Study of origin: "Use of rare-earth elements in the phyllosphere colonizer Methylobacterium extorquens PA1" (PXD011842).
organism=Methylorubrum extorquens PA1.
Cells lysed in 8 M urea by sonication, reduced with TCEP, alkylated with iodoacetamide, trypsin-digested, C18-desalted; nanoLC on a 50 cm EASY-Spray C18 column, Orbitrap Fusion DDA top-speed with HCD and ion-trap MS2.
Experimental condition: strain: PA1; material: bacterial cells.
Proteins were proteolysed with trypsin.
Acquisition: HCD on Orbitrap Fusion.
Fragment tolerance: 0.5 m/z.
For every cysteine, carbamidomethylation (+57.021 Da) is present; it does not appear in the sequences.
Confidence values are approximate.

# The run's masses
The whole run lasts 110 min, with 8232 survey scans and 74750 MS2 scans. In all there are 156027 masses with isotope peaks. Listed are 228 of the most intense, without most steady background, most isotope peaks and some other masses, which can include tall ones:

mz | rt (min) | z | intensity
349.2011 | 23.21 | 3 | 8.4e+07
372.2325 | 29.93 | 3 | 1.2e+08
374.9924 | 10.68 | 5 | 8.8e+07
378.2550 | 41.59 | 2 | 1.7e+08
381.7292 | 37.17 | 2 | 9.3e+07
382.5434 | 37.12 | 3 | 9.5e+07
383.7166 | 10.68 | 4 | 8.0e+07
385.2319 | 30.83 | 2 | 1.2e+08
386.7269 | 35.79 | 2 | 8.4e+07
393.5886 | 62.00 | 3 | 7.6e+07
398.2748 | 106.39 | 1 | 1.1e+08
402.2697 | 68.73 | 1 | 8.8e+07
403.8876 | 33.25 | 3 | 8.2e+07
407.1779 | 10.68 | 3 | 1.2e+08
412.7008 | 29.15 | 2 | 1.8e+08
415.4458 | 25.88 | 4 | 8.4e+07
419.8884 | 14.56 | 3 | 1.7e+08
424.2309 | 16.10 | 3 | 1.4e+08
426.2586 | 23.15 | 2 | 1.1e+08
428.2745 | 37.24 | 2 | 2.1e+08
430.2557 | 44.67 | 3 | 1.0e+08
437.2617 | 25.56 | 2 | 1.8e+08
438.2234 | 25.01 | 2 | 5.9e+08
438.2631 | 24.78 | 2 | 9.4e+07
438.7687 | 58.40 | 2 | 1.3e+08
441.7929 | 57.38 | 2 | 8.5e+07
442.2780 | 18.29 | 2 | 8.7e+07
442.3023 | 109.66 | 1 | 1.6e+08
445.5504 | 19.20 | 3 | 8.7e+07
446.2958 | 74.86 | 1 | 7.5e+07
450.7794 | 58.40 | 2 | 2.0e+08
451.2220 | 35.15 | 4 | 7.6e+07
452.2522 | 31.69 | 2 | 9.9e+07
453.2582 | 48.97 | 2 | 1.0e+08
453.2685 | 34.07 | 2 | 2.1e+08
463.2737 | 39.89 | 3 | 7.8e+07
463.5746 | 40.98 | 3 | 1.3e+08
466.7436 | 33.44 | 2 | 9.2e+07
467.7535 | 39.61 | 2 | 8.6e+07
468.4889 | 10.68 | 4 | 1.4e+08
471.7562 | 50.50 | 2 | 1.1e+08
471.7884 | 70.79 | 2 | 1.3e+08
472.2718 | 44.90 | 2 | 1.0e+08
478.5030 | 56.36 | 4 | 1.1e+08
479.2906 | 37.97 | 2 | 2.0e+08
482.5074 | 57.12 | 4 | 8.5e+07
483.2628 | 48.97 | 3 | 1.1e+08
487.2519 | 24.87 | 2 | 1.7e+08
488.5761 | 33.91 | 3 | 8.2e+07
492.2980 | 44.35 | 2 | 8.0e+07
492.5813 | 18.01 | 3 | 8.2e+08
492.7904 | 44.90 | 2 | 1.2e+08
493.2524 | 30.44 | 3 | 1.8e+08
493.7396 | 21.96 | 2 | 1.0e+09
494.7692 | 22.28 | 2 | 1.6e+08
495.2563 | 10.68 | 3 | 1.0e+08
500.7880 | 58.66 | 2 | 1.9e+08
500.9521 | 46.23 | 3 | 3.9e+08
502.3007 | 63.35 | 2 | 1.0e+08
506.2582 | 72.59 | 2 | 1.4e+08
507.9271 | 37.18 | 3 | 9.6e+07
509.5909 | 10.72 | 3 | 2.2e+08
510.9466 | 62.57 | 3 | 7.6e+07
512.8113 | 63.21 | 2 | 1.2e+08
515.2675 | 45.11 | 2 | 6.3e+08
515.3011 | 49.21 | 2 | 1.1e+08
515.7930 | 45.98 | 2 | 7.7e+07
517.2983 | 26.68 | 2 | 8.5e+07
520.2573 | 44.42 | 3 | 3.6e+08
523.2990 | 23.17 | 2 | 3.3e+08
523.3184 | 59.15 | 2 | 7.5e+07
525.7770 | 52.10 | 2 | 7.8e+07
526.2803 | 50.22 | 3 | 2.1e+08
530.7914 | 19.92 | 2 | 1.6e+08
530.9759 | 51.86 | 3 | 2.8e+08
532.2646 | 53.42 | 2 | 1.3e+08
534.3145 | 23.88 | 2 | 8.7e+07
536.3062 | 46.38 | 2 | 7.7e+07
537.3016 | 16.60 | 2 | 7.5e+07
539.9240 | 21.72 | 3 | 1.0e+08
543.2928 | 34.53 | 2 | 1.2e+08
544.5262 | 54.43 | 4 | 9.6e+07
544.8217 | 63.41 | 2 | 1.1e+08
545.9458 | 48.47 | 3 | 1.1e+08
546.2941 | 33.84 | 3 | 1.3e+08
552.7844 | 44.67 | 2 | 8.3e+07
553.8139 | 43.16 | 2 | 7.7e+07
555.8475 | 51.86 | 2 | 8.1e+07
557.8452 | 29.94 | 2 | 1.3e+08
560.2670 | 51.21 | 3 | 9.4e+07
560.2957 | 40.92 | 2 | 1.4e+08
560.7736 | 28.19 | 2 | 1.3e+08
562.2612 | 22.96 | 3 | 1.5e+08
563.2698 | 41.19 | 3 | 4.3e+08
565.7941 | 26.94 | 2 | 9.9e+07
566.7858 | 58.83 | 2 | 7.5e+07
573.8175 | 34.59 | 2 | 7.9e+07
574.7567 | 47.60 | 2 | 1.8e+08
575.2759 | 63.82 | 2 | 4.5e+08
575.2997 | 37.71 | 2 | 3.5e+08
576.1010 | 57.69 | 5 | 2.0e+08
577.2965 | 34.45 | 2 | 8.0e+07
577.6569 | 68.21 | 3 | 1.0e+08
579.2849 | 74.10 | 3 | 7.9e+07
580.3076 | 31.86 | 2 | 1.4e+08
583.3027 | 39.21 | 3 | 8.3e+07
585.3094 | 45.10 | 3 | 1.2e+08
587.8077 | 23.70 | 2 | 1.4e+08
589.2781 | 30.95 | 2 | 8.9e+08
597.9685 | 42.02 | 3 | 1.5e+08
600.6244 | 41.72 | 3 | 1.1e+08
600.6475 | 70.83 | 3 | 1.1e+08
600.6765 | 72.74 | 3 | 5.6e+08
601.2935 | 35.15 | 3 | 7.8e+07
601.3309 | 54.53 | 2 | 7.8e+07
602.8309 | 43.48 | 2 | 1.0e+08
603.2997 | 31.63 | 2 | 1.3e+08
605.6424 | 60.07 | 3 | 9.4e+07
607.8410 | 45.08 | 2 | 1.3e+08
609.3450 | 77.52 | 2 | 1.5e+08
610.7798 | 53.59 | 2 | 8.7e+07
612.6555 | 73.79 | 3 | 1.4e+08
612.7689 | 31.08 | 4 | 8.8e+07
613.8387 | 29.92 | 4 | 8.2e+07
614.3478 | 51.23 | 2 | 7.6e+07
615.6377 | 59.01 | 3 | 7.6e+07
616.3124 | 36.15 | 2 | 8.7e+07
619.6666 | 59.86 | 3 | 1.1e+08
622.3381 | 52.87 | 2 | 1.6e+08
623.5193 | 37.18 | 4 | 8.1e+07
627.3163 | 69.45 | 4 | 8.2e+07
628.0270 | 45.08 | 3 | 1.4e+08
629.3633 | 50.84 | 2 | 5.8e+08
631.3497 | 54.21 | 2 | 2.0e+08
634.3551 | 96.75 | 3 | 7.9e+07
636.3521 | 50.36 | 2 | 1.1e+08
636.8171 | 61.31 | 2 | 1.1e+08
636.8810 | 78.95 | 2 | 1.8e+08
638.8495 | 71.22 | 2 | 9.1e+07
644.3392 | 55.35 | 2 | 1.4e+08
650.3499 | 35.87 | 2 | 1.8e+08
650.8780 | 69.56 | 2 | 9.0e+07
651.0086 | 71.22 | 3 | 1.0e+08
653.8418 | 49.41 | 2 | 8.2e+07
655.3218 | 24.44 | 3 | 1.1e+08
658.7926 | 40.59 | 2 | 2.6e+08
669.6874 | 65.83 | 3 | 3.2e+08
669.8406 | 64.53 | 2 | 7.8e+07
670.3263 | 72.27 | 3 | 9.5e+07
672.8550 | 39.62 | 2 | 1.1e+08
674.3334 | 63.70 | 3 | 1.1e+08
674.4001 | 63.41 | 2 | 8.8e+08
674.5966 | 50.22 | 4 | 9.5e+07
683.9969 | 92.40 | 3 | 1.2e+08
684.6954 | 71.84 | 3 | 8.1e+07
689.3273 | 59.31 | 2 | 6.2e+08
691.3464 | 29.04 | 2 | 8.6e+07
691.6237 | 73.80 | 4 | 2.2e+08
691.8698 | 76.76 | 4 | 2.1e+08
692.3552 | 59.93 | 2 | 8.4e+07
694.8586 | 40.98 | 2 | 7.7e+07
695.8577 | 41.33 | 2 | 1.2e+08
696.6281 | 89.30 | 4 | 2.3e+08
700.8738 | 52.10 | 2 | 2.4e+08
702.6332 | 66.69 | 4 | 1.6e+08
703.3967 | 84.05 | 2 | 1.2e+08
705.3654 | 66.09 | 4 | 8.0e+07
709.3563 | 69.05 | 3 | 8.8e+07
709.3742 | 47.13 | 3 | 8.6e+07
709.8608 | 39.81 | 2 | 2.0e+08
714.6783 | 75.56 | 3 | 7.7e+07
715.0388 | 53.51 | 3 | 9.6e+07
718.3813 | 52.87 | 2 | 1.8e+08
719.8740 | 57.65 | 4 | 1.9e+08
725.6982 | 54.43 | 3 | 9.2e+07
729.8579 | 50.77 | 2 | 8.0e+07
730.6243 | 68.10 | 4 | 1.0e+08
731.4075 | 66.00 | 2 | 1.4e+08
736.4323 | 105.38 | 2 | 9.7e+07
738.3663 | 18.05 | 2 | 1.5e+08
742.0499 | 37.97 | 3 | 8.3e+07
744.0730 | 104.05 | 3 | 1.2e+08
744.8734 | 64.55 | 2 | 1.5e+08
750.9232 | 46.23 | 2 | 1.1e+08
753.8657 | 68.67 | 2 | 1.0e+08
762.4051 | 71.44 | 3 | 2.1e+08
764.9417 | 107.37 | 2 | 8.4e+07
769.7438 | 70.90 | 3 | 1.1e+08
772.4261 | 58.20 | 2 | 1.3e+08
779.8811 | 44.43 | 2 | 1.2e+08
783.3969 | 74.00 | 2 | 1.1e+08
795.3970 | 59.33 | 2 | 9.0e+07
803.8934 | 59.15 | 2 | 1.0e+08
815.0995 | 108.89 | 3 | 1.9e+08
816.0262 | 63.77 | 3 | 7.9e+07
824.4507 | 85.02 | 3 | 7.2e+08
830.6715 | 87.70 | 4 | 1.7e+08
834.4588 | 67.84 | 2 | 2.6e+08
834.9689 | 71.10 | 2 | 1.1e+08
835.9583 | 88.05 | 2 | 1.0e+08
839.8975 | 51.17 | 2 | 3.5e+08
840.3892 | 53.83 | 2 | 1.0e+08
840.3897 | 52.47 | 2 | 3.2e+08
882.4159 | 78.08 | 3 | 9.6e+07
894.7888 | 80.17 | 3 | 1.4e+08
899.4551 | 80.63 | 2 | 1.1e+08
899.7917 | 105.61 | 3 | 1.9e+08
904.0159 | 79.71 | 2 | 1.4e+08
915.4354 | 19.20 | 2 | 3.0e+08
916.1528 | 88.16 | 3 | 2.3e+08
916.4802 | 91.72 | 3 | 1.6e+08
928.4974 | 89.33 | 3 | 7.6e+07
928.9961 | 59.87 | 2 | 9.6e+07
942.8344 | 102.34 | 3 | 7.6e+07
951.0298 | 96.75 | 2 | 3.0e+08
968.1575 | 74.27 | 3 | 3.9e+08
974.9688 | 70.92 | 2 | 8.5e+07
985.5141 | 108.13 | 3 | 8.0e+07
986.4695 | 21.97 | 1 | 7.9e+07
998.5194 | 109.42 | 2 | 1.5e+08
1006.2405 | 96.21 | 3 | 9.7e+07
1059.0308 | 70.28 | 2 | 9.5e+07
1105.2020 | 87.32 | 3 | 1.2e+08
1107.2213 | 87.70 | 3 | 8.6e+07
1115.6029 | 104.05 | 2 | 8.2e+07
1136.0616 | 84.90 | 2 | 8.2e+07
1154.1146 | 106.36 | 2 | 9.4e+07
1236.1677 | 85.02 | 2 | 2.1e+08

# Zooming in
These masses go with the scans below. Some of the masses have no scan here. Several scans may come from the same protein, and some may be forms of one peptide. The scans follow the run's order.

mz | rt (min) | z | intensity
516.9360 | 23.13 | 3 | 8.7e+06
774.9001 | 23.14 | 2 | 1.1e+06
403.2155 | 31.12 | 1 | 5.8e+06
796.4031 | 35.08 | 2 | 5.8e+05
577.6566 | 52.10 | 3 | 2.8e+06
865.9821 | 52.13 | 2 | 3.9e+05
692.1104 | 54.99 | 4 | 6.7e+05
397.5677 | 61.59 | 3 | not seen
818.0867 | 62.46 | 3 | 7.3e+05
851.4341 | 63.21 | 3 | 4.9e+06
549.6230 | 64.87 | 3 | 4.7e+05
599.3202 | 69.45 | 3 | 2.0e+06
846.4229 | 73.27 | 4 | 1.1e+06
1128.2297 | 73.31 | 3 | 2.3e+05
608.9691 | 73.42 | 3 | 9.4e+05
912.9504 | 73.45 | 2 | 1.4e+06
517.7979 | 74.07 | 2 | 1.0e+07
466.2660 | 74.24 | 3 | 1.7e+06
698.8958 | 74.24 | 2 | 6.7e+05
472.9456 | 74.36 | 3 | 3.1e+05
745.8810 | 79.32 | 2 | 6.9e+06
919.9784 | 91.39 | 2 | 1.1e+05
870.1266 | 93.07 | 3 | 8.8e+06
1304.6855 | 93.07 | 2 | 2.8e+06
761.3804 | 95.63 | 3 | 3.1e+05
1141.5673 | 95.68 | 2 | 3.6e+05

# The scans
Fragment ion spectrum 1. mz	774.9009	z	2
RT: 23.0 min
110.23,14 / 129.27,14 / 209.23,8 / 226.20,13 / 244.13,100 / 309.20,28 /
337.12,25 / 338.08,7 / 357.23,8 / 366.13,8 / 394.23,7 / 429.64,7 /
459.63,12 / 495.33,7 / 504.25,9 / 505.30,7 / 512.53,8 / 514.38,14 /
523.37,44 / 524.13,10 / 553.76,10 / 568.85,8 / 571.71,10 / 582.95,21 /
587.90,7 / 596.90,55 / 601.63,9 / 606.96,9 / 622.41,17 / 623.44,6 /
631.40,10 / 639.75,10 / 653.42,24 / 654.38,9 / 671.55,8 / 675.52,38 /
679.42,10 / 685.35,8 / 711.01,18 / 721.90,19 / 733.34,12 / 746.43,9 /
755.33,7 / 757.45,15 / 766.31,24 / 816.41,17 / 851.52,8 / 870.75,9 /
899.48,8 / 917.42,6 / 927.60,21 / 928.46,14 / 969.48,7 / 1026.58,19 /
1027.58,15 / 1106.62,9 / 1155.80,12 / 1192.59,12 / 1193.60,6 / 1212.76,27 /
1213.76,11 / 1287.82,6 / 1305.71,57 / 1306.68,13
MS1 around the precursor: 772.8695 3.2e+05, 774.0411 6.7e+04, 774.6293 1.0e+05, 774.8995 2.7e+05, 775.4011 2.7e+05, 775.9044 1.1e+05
Candidate: GAAHGEVGHTQFLPK
Probability correct: 0.99
Fragment assignments:
110.23,immonium H
129.27,b2 or y1-18
226.20,y2-18
244.13,y2
309.20,a4
337.12,b4
357.23,y3
366.13,a5
394.23,b5
495.33,a6
504.25,y4
523.37,b6
596.90,b12^2
606.96,y11^2
622.41,b7
623.44,b7 isotope
653.42,b13^2
675.52,y12^2
679.42,b8
711.01,y13^2
733.34,y6
746.43,y14^2
766.31,p-18^2
816.41,b9
870.75,y7
899.48,b10-18
917.42,b10
927.60,y8
928.46,y8 isotope
1026.58,y9
1155.80,y10
1192.59,b12
1193.60,b12 isotope
1212.76,y11
1213.76,y11 isotope
1287.82,b13-18
1305.71,b13
1306.68,b13 isotope

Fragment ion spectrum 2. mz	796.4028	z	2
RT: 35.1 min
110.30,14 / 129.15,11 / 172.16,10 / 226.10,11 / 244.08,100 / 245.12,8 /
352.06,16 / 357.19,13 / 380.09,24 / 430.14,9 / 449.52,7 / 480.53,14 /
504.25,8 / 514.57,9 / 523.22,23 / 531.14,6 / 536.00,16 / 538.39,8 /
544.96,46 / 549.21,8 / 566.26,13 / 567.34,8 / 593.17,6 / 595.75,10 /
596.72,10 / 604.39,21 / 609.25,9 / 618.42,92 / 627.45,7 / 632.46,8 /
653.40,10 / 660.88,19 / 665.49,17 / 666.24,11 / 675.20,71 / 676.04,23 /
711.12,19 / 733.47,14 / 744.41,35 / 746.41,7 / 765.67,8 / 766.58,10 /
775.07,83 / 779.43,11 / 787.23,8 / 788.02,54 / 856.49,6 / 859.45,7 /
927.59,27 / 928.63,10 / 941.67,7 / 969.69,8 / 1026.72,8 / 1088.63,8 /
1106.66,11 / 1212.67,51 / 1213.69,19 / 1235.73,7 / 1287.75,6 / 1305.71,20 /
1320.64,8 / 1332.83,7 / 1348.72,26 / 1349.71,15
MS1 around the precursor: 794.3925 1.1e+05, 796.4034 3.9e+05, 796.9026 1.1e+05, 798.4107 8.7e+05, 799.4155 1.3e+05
Compared with scan 1, this peptide measures about 43.00 Da heavier. Shared peaks include scan 1's y3, y4, y6, y8, y9, y11, y13^2 and y14^2. Shifted by that mass, divided by the ion's charge: scan 1's b4 to 380.09, b6 to 566.26, b9 to 859.45, b12 to 1235.73, b12^2 to 618.42.
Candidate: (+43.01)-GAAHGEVGHTQFLPK
Probability correct: 0.60
Fragment assignments:
129.15,y1-18
172.16,b2
226.10,y2-18 or b3-17
244.08,y2
357.19,y3
380.09,b4
504.25,y4
538.39,a6
544.96,b11^2
549.21,b6-17
566.26,b6
618.42,b12^2
632.46,y5
675.20,y12^2 or b13^2
711.12,y13^2
733.47,y6
746.41,y14^2
859.45,b9
927.59,y8
928.63,y8 isotope
1026.72,y9
1088.63,b11
1212.67,y11
1213.69,y11 isotope
1235.73,b12
1320.64,a13
1332.83,y12-17
1348.72,b13
1349.71,y12

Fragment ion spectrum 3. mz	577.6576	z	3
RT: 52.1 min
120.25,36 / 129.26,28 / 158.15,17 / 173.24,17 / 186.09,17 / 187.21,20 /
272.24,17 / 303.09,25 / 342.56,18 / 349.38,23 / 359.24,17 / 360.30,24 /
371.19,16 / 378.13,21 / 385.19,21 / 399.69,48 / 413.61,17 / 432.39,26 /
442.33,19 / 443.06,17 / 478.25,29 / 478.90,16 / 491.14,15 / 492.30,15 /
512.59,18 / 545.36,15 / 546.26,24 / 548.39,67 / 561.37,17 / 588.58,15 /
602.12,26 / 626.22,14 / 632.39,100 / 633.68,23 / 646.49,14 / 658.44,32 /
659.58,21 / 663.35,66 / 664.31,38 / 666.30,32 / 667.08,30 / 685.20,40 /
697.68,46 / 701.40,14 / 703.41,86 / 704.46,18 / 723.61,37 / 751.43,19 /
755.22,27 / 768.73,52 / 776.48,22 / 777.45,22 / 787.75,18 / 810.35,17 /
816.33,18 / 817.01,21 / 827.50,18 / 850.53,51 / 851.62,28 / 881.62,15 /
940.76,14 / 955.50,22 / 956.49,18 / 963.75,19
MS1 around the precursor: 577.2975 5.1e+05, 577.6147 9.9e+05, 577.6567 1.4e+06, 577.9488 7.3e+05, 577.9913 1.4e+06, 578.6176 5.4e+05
Candidate: ALKAQNAALFASIEQR
Probability correct: 0.99
Fragment assignments:
120.25,immonium F
158.15,y1-17
303.09,y2
349.38,b7^2
385.19,b8^2
432.39,y3
512.59,b5
545.36,y4
632.39,y5
697.68,b7
703.41,y6
704.46,y6 isotope
768.73,b8
850.53,y7
851.62,y7 isotope
881.62,b9
963.75,y8

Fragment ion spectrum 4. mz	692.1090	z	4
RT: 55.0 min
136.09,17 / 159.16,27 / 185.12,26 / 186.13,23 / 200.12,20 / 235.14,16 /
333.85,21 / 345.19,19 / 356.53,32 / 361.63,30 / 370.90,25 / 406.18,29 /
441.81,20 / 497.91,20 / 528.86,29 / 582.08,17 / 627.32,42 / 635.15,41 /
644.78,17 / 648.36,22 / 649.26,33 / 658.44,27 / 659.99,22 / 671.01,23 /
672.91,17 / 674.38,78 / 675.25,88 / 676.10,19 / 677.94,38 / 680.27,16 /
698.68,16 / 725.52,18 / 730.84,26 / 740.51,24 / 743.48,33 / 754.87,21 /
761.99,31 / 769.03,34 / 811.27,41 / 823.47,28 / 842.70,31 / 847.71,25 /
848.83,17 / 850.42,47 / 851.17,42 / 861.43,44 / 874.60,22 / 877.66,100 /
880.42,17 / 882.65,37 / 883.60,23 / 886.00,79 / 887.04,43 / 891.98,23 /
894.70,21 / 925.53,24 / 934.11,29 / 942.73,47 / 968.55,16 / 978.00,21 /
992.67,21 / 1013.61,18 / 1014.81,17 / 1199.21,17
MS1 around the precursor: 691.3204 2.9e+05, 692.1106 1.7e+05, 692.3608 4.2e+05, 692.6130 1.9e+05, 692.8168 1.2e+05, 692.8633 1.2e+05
Candidate: GRASPASLAALANTSYSTATISADRGQK
Probability correct: 0.90
Fragment assignments:
136.09,immonium Y
235.14,b5^2
370.90,b8^2
406.18,b9^2
441.81,b10^2
627.32,b7
674.38,y6
740.51,b8
811.27,b9
850.42,y16^2
874.60,y8
882.65,b10
883.60,b10 isotope
886.00,y17^2
942.73,y18^2
978.00,y19^2
1013.61,y20^2

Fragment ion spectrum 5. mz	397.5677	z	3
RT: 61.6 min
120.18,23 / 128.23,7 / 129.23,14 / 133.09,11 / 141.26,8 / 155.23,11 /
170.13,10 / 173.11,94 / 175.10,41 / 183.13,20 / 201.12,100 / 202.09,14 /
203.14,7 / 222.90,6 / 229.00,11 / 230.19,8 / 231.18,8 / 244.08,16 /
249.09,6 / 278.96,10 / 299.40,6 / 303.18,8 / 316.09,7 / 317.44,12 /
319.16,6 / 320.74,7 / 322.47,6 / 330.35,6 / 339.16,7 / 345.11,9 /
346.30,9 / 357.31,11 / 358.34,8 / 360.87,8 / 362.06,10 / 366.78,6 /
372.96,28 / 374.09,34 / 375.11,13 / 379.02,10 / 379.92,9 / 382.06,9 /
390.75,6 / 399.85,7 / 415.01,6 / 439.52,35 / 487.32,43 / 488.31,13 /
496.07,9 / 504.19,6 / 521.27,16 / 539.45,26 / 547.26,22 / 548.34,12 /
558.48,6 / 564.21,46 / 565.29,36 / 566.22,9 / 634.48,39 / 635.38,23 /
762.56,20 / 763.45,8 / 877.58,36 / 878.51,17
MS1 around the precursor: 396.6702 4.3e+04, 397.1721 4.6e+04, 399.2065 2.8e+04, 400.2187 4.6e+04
Candidate: LSLDQFLAKR
Probability correct: 0.99
Fragment assignments:
120.18,immonium F
173.11,a2
175.10,y1
183.13,b2-18
201.12,b2
303.18,y2
357.31,y3-17
374.09,y3
382.06,y6^2
439.52,y7^2
487.32,y4
488.31,y4 isotope
496.07,y8^2
539.45,y9^2
634.48,y5
762.56,y6
763.45,y6 isotope
877.58,y7
878.51,y7 isotope

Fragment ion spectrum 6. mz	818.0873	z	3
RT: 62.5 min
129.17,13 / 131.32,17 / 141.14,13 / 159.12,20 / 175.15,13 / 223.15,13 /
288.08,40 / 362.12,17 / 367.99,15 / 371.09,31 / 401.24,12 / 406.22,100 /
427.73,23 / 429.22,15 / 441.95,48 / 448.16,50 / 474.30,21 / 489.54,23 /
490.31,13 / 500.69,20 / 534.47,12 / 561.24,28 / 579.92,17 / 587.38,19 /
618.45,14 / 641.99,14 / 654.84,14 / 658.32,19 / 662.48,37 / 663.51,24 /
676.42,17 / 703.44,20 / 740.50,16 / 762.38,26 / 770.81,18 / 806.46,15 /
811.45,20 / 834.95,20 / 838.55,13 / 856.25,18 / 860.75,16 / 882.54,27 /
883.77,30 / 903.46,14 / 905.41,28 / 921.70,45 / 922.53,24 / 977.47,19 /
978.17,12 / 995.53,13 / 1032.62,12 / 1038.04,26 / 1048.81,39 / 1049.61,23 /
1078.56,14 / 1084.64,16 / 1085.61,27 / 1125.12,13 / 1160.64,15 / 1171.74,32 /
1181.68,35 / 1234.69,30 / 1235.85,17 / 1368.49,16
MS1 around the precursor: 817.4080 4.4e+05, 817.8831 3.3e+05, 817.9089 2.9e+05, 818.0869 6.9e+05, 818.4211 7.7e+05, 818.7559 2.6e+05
Relative to scan 4, the neutral mass is about 313.17 Da lighter. The peaks in common include that scan's b8, b8^2, b9, b9^2, b10 and b10^2. Shifted by that mass: scan 4's y8 to 561.24 (y5 here).
Candidate: GRASPASLAALANTSYSTATISADR
Probability correct: 0.99
Fragment assignments:
175.15,y1
371.09,b8^2
406.22,b9^2
441.95,b10^2
448.16,y4
561.24,y5
662.48,y6
740.50,b8
811.45,b9
860.75,b18^2
882.54,b10
903.46,y9-18
921.70,y9
922.53,y9 isotope
995.53,b11
1084.64,y10 or y22^2
1171.74,y11

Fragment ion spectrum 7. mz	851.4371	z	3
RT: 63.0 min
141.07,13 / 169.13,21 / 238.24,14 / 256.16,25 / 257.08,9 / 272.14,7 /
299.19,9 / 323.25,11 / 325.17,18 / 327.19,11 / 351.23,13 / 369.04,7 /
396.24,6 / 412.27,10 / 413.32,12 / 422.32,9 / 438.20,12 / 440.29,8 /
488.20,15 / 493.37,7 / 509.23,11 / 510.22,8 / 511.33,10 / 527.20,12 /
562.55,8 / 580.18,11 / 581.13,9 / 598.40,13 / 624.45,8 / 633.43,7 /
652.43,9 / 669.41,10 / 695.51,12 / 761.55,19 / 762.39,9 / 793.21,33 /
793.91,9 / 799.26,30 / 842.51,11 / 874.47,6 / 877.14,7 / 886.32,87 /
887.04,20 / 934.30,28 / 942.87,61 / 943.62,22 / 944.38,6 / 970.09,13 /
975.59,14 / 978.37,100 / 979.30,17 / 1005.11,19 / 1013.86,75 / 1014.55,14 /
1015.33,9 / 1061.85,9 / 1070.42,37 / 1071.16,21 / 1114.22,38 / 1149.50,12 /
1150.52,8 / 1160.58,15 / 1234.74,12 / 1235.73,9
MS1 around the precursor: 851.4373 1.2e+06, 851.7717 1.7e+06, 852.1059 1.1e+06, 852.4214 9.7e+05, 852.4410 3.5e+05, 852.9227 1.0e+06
Relative to scan 4, the neutral mass is about 213.12 Da lighter. Shared peaks include scan 4's y8, y17^2, y18^2, y19^2 and y20^2. Shifted by that mass: scan 4's b8 to 527.20 (b6 here), b9 to 598.40 (b7 here), b10 to 669.41 (b8 here).
Candidate: ASPASLAALANTSYSTATISADRGQK
Probability correct: 0.99
Fragment assignments:
141.07,b2-18
238.24,b3-18
256.16,b3
299.19,a4
327.19,b4
396.24,b5-18
488.20,y4 or y9^2
509.23,b6-18
527.20,b6
598.40,b7
652.43,y19^3 or b8-17
669.41,b8
761.55,y7
762.39,y7 isotope
793.21,y15^2
874.47,y8
877.14,y17-18^2
886.32,y17^2
942.87,y18^2
975.59,y9
978.37,y19^2
1013.86,y20^2
1070.42,y21^2
1149.50,y23^2
1234.74,y12
1235.73,y12 isotope

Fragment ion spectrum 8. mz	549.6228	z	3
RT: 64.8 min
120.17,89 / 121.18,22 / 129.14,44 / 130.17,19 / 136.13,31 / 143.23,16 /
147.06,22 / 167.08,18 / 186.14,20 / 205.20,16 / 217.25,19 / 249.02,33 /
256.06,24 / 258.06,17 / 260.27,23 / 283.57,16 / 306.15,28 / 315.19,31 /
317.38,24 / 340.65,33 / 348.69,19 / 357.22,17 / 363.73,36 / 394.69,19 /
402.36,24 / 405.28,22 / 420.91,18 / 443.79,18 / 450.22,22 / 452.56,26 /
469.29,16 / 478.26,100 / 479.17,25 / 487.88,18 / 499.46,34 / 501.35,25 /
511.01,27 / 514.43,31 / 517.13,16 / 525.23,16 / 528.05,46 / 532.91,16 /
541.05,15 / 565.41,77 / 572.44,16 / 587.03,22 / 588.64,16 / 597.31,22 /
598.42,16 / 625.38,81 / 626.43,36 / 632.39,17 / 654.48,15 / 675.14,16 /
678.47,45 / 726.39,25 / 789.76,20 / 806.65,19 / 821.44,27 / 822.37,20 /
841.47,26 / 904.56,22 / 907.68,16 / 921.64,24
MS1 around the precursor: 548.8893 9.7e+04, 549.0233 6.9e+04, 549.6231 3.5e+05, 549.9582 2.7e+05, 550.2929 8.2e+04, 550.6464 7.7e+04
Candidate: RSAYFTDQLYAALK
Probability correct: 0.99
Fragment assignments:
120.17,immonium F
129.14,a1 or y1-18
136.13,immonium Y
147.06,y1
260.27,y2
315.19,b3
363.73,b6^2
402.36,y4
478.26,b4
479.17,b4 isotope
532.91,b9-18^2
565.41,y5
625.38,b5
626.43,b5 isotope
678.47,y6
726.39,b6
806.65,y7
841.47,b7
904.56,y8-17
921.64,y8

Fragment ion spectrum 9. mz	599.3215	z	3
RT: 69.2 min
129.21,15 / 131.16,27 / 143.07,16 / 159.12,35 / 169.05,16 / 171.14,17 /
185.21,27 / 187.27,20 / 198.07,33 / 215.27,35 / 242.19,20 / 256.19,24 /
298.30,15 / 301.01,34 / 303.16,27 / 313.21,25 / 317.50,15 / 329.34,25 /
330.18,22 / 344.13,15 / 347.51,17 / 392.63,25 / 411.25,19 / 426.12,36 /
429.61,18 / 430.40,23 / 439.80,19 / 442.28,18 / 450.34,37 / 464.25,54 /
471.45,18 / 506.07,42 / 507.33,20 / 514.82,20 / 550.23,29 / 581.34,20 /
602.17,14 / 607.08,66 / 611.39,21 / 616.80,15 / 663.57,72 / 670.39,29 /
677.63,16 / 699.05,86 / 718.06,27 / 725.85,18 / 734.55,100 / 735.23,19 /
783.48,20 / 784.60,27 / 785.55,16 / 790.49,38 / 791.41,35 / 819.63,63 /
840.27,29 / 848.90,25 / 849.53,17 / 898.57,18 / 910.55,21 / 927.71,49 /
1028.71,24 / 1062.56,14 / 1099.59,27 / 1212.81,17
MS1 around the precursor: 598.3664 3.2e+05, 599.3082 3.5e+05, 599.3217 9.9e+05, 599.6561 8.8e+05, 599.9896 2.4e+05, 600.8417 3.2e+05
Candidate: ASGLAALIATHNMDLAAR
Probability correct: 0.99
Fragment assignments:
131.16,a2
159.12,b2
198.07,b3-18
317.50,y3
329.34,b4
430.40,y4
464.25,y8^2
471.45,b6
514.82,y9^2
550.23,y10^2
607.08,y11^2
663.57,y12^2
699.05,y13^2
734.55,y14^2
790.49,y7
819.63,y16^2
910.55,y8-17
927.71,y8
1028.71,y9
1099.59,y10
1212.81,y11

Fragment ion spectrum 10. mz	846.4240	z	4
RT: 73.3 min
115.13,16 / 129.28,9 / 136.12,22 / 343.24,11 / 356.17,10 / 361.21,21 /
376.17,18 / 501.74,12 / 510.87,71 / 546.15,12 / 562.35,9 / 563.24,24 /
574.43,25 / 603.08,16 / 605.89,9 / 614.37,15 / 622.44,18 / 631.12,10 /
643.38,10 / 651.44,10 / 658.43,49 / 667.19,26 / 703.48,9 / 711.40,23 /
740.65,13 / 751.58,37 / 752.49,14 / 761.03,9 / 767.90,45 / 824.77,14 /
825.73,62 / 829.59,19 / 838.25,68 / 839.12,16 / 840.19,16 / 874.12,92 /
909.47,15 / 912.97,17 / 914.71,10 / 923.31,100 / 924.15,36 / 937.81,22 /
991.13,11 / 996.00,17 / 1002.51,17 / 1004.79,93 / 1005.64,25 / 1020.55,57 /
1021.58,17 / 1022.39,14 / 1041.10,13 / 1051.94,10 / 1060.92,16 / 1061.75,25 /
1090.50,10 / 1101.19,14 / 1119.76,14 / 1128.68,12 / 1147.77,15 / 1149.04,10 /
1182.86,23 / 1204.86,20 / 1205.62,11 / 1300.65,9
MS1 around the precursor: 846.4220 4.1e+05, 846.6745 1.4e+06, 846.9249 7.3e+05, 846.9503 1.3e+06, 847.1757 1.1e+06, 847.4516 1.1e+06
Candidate: STLLHVAGLLERPDGGEVYIGGQPTAGMSDGER
Probability correct: 0.90
Fragment assignments:
136.12,immonium Y
343.24,y3-18
361.21,y3
376.17,y7^2
510.87,y10^2
546.15,y5-17
563.24,y5
651.44,b6
751.58,y7
752.49,y7 isotope
923.31,y9 or b18^2
1004.79,b19^2
1020.55,y10
1021.58,y10 isotope

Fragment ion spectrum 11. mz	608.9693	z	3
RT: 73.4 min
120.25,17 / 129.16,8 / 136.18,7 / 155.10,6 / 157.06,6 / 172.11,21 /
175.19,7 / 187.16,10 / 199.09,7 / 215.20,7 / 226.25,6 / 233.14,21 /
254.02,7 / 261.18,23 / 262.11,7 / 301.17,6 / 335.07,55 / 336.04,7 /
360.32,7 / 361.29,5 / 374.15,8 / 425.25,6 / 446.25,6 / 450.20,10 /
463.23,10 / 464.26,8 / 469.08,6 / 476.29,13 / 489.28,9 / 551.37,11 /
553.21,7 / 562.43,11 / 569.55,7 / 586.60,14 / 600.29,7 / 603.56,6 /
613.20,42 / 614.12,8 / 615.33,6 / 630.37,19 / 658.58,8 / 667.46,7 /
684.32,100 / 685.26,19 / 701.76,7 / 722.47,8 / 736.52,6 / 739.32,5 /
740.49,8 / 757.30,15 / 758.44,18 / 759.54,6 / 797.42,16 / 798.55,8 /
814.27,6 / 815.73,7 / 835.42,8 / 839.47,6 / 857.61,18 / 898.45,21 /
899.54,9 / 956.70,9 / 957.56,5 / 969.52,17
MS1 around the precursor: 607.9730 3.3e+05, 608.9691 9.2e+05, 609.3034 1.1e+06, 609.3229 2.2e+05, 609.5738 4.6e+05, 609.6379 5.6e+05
Candidate: GNVNTLSAVATLAYDCR
Probability correct: 0.99
Fragment assignments:
136.18,immonium Y
155.10,b2-17
172.11,b2
175.19,y1
335.07,y2
450.20,y3
476.29,y8-18^2
562.43,b12-18^2
613.20,y4
684.32,y5
685.26,y5 isotope
757.30,b8
797.42,y6
798.55,y6 isotope
839.47,b9-17
898.45,y7
899.54,y7 isotope
969.52,y8

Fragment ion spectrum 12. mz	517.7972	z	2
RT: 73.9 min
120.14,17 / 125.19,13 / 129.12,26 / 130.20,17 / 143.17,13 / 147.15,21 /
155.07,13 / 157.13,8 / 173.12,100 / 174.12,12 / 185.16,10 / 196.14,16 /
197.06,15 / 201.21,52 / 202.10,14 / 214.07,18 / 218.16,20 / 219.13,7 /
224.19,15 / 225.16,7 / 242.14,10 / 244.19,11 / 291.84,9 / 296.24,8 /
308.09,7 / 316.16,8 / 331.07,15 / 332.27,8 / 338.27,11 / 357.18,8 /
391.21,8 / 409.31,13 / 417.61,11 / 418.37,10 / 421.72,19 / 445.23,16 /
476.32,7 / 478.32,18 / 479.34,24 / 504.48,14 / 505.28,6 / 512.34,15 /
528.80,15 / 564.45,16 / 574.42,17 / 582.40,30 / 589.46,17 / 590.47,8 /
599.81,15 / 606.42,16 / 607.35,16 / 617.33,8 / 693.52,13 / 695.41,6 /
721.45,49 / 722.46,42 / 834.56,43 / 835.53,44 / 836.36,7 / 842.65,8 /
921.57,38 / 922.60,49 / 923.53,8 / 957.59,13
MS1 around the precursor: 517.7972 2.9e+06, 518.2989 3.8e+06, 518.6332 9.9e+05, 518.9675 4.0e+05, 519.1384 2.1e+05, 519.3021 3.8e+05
Relative to scan 5, the neutral mass is about 156.10 Da lighter. The peaks in common include scan 5's b2. Moved by the same mass: scan 5's y2 to 147.15 (y1 here), y3 to 218.16 (y2 here), y5 to 478.32 (y4 here), y6 to 606.42 (y5 here), y7 to 721.45 (y6 here).
Candidate: LSLDQFLAK
Probability correct: 0.99
Fragment assignments:
120.14,immonium F
129.12,y1-18
147.15,y1
173.12,a2
201.21,b2
218.16,y2
296.24,b3-18
478.32,y4
606.42,y5
721.45,y6
834.56,y7
921.57,y8

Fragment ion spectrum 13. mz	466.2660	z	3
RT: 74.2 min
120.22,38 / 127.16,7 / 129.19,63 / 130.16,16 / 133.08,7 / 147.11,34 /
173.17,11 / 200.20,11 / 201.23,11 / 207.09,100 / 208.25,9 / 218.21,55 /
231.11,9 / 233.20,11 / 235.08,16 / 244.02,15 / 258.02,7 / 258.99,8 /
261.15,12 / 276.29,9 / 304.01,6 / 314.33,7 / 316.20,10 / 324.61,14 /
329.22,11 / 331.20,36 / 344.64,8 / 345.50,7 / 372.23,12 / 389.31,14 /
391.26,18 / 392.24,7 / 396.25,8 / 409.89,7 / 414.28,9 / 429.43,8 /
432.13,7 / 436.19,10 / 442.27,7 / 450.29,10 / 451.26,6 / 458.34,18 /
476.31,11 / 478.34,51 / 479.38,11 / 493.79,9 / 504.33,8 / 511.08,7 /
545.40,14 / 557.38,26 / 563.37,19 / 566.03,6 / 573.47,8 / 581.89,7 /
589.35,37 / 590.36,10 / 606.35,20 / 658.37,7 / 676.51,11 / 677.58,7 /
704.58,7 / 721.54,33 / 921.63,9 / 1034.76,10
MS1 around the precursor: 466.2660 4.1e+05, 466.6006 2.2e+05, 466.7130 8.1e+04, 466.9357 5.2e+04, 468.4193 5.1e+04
Compared with scan 12, this peptide measures about 362.20 Da heavier. Shared peaks include scan 12's y1, y2, y4, y5, y6 and y8. Shifted by that mass: scan 12's b2 to 563.37 (b5 here).
Candidate: SFKLSLDQFLAK
Probability correct: 0.99
Fragment assignments:
120.22,immonium F
129.19,y1-18
147.11,y1
200.20,y2-18
201.23,y2-17
207.09,a2
218.21,y2
235.08,b2
314.33,y3-17
331.20,y3
396.25,b7^2
458.34,b4-18
476.31,b4
478.34,y4
479.38,y4 isotope
545.40,b5-18
563.37,b5
589.35,y5-17
606.35,y5
658.37,b6-18
676.51,b6
721.54,y6
921.63,y8
1034.76,y9

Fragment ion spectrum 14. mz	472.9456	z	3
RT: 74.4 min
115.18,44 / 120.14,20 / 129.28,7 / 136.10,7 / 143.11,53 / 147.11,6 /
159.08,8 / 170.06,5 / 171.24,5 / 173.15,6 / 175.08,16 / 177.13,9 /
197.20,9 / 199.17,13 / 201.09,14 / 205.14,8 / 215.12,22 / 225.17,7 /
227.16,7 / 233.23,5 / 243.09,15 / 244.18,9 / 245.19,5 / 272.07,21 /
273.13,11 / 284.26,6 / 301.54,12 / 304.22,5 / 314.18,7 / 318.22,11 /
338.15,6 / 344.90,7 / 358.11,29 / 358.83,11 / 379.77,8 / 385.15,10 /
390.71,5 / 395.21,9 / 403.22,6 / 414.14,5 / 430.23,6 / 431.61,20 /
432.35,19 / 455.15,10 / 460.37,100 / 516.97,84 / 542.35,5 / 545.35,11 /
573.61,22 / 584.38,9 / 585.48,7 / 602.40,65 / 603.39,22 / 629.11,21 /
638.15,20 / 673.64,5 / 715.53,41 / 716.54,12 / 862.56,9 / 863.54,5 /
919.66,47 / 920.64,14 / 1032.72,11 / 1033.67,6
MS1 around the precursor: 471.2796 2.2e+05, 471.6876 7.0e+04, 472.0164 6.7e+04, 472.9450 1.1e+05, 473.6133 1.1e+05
Candidate: AAELLGFLGLKER
Probability correct: 0.99
Fragment assignments:
115.18,a2
120.14,immonium F
143.11,b2
175.08,y1
272.07,b3
304.22,y2
358.11,y6^2
385.15,b4
431.61,y7^2
432.35,y3
460.37,y8^2
516.97,y9^2
545.35,y4
573.61,y10^2
584.38,y5-18
602.40,y5
603.39,y5 isotope
629.11,y11-18^2
638.15,y11^2
673.64,y12^2
715.53,y6
716.54,y6 isotope
862.56,y7
863.54,y7 isotope
919.66,y8
920.64,y8 isotope
1032.72,y9
1033.67,y9 isotope

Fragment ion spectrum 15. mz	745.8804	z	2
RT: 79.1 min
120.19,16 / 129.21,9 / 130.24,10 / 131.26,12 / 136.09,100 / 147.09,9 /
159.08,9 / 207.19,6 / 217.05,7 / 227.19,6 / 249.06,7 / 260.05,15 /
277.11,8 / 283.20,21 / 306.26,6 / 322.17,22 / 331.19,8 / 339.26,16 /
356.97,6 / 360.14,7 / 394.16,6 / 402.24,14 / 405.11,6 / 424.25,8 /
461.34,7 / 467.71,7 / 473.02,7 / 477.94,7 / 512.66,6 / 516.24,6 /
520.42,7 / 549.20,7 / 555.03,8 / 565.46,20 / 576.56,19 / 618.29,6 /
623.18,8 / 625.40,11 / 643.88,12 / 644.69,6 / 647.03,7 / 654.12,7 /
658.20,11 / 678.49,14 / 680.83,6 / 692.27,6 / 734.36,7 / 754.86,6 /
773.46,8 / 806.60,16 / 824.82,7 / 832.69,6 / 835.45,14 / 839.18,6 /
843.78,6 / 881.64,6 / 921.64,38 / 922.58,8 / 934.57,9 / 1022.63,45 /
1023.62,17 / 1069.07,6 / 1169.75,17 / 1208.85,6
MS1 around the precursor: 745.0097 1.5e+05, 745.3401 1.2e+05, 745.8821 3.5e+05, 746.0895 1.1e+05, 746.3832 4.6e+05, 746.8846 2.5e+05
Relative to scan 8, the neutral mass is about 156.10 Da lighter. Recurring here: scan 8's y1, y2, y4, y5, y6, y7 and y8. Moved by the same mass: that scan's b3 to 159.08 (b2 here), b4 to 322.17 (b3 here).
Candidate: SAYFTDQLYAALK
Probability correct: 0.99
Fragment assignments:
120.19,immonium F
129.21,y1-18
130.24,y1-17
131.26,a2
136.09,immonium Y
147.09,y1
159.08,b2
260.05,y2
322.17,b3
331.19,y3
402.24,y4
461.34,y8^2
565.46,y5
576.56,y10-18^2
678.49,y6
806.60,y7
921.64,y8
922.58,y8 isotope
1022.63,y9
1023.62,y9 isotope
1169.75,y10

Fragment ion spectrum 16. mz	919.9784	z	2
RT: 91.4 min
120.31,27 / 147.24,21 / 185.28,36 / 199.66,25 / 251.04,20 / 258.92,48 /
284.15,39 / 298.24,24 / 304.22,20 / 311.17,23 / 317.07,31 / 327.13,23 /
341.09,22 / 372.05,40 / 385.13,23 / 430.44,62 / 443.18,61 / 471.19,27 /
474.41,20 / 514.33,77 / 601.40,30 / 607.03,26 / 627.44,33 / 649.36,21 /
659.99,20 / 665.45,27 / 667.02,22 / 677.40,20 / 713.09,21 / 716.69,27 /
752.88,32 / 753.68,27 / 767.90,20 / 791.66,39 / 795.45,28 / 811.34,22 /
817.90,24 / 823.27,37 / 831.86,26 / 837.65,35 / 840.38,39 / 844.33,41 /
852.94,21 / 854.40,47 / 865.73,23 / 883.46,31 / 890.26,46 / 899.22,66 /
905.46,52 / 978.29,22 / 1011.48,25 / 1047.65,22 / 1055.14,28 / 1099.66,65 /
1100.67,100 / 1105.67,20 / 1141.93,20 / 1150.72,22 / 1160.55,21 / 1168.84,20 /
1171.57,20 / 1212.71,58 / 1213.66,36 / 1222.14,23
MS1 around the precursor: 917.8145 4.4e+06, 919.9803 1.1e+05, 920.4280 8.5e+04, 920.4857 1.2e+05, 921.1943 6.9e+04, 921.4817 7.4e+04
Compared with scan 9, the neutral mass is about 43.00 Da heavier. The peaks in common include that scan's y3, y4, y10, y11 and y11^2. Shifted by that mass: that scan's b4 to 372.05, b6 to 514.33.
Candidate: (+43.01)-ASGLAALIATHNMDLAAR
Probability correct: 0.90
Fragment assignments:
258.92,b3
317.07,y3
372.05,b4
430.44,y4
443.18,b5
514.33,b6
607.03,y11^2
627.44,b7
811.34,b9
1011.48,y9-17
1099.66,y10
1212.71,y11
1213.66,y11 isotope

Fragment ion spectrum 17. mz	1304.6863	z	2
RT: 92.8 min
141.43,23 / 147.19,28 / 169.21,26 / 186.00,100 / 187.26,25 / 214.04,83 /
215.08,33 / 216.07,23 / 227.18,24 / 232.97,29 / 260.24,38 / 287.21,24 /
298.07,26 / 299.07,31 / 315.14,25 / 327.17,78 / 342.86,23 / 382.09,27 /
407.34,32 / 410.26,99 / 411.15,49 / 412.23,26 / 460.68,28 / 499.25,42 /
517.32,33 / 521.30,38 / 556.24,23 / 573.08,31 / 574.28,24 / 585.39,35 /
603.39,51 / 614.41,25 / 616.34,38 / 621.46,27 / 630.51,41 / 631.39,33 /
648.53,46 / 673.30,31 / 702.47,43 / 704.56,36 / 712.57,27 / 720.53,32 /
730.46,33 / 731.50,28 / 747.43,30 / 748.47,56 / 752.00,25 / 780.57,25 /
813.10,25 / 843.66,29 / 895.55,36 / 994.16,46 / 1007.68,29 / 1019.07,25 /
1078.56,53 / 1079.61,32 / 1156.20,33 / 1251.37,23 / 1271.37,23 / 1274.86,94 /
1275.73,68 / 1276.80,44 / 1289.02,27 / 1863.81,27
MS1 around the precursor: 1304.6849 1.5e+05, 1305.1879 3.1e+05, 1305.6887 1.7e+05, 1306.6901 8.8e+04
Candidate: NVLTYGVGGSLDSAPVALNSTANFLK
Probability correct: 0.99
Fragment assignments:
147.19,y1
186.00,a2
214.04,b2
260.24,y2
299.07,a3
327.17,b3
407.34,y3
410.26,b4-18
521.30,y4
648.53,b6
673.30,y13^2
730.46,b7-17
747.43,b7
780.57,y7
843.66,b9-18
1007.68,y9
1078.56,y10
1079.61,y10 isotope
1274.86,y12
1275.73,y12 isotope

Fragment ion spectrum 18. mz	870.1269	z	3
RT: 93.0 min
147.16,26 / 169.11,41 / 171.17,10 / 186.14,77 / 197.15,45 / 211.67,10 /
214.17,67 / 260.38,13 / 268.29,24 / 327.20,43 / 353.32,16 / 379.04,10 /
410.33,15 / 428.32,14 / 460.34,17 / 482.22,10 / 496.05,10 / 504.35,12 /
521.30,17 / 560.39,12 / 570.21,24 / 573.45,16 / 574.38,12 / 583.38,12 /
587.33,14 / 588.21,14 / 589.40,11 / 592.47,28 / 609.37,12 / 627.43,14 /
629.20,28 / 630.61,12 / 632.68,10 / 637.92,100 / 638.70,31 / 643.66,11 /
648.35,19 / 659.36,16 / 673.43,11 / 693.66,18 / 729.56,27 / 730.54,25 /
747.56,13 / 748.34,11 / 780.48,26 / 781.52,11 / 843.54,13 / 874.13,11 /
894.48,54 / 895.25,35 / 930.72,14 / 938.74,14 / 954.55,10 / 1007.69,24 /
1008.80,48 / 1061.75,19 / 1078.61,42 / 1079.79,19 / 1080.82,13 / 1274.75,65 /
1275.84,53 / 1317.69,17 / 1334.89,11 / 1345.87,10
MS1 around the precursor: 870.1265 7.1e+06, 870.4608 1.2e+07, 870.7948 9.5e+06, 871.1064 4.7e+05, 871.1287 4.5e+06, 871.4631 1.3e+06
The same neutral mass as scan 17, at another charge and at about the same time. Recurring here: that scan's y1, y2, y4, y7, y9, y10, y12 and y13^2.
Candidate: NVLTYGVGGSLDSAPVALNSTANFLK
Probability correct: 0.99
Fragment assignments:
147.16,y1
186.14,a2
197.15,b2-17
214.17,b2
260.38,y2
327.20,b3
410.33,b4-18
428.32,b4
504.35,y4-17 or y9^2
521.30,y4
592.47,y5
632.68,b13^2
637.92,y12^2
648.35,b6
673.43,y13^2
747.56,b7
780.48,y7
781.52,y7 isotope
843.54,b9-18
894.48,y8
1007.69,y9
1078.61,y10
1079.79,y10 isotope
1274.75,y12
1275.84,y12 isotope
1317.69,b14-17
1345.87,y13

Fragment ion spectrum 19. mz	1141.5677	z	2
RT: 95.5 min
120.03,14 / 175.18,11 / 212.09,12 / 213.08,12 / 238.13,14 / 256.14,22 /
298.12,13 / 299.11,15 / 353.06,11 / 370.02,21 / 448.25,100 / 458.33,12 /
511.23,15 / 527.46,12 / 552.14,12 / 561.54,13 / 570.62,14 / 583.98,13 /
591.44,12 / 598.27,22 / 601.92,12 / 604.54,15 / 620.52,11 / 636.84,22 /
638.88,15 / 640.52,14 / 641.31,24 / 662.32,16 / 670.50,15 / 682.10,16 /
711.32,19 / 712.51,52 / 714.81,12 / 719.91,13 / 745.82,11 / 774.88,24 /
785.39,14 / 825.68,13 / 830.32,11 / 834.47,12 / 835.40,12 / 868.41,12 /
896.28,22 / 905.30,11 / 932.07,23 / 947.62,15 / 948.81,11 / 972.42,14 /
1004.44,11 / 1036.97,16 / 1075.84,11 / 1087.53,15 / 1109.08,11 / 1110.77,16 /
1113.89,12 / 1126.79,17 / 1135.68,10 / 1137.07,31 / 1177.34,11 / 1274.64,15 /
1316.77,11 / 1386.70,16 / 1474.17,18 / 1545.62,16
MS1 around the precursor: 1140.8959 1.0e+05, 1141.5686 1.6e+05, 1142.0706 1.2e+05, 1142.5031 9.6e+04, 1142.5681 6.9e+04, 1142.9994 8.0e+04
Against scan 6, the neutral mass is about 170.12 Da lighter. The peaks in common include scan 6's y1, y4 and y6. Moved by the same mass: that scan's b9 to 641.31 (b7 here), b10 to 712.51 (b8 here), b11 to 825.68 (b9 here).
Candidate: (+43.01)-ASPASLAALANTSYSTATISADR
Probability correct: 0.90
Fragment assignments:
175.18,y1
299.11,b3
370.02,b4
448.25,y4
552.14,b6-18
636.84,y12^2
641.31,b7
662.32,y6
712.51,b8
825.68,b9
834.47,y8
868.41,a10
896.28,b10
1386.70,y13

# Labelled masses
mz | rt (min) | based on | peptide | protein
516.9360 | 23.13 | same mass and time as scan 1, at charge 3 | GAAHGEVGHTQFLPK | Putative lytic murein transglycosylase (A0A2N9AWJ9)
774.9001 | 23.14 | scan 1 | GAAHGEVGHTQFLPK | Putative lytic murein transglycosylase (A0A2N9AWJ9)
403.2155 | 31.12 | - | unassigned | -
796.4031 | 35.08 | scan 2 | (+43.01)-GAAHGEVGHTQFLPK (uncertain) | Putative lytic murein transglycosylase (A0A2N9AWJ9), if the peptide is right
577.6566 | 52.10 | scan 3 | ALKAQNAALFASIEQR | Putative lytic murein transglycosylase (A0A2N9AWJ9)
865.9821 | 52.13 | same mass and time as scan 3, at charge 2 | ALKAQNAALFASIEQR | Putative lytic murein transglycosylase (A0A2N9AWJ9)
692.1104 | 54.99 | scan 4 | GRASPASLAALANTSYSTATISADRGQK | Putative lytic murein transglycosylase (A0A2N9AWJ9)
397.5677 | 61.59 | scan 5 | LSLDQFLAKR | Putative lytic murein transglycosylase (A0A2N9AWJ9)
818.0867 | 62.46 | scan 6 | GRASPASLAALANTSYSTATISADR | Putative lytic murein transglycosylase (A0A2N9AWJ9)
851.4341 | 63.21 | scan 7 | ASPASLAALANTSYSTATISADRGQK | Putative lytic murein transglycosylase (A0A2N9AWJ9)
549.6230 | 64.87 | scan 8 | RSAYFTDQLYAALK | Putative lytic murein transglycosylase (A0A2N9AWJ9)
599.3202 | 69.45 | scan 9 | ASGLAALIATHNMDLAAR | ABC transporter (A0A1S1P696)
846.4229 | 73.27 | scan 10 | STLLHVAGLLERPDGGEVYIGGQPTAGMSDGER | ABC transporter (A0A1S1P696)
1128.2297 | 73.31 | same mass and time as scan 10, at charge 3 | STLLHVAGLLERPDGGEVYIGGQPTAGMSDGER | ABC transporter (A0A1S1P696)
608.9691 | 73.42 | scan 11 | GNVNTLSAVATLAYDCR | Putative lytic murein transglycosylase (A0A2N9AWJ9)
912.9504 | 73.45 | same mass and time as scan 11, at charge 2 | GNVNTLSAVATLAYDCR | Putative lytic murein transglycosylase (A0A2N9AWJ9)
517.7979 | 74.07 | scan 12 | LSLDQFLAK | Putative lytic murein transglycosylase (A0A2N9AWJ9)
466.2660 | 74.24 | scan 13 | SFKLSLDQFLAK | Putative lytic murein transglycosylase (A0A2N9AWJ9)
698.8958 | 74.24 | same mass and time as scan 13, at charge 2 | SFKLSLDQFLAK | Putative lytic murein transglycosylase (A0A2N9AWJ9)
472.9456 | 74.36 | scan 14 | AAELLGFLGLKER | ABC transporter (A0A1S1P696)
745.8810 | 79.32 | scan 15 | SAYFTDQLYAALK | Putative lytic murein transglycosylase (A0A2N9AWJ9)
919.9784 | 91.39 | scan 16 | (+43.01)-ASGLAALIATHNMDLAAR | ABC transporter (A0A1S1P696)
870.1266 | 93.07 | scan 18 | NVLTYGVGGSLDSAPVALNSTANFLK | Putative lytic murein transglycosylase (A0A2N9AWJ9)
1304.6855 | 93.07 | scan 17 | NVLTYGVGGSLDSAPVALNSTANFLK | Putative lytic murein transglycosylase (A0A2N9AWJ9)
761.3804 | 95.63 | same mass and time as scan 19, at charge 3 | (+43.01)-ASPASLAALANTSYSTATISADR | Putative lytic murein transglycosylase (A0A2N9AWJ9)
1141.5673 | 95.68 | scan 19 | (+43.01)-ASPASLAALANTSYSTATISADR | Putative lytic murein transglycosylase (A0A2N9AWJ9)

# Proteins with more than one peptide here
- Scans 1, 3, 4, 5, 6, 7, 8, 11, 12, 13, 15, 17, 18 and 19: 13 peptides of Putative lytic murein transglycosylase (TK0001_5122, A0A2N9AWJ9, Methylorubrum extorquens). These scans cover residues 50-90, 101-116, 139-169 and 182-222 of its 265 residues. Scan 2 may belong here too.
- Scans 9, 10, 14 and 16: 3 peptides of ABC transporter (BK022_09640, A0A1S1P696, Methylorubrum extorquens). These scans cover residues 58-90, 135-147 and 203-220 of its 236 residues.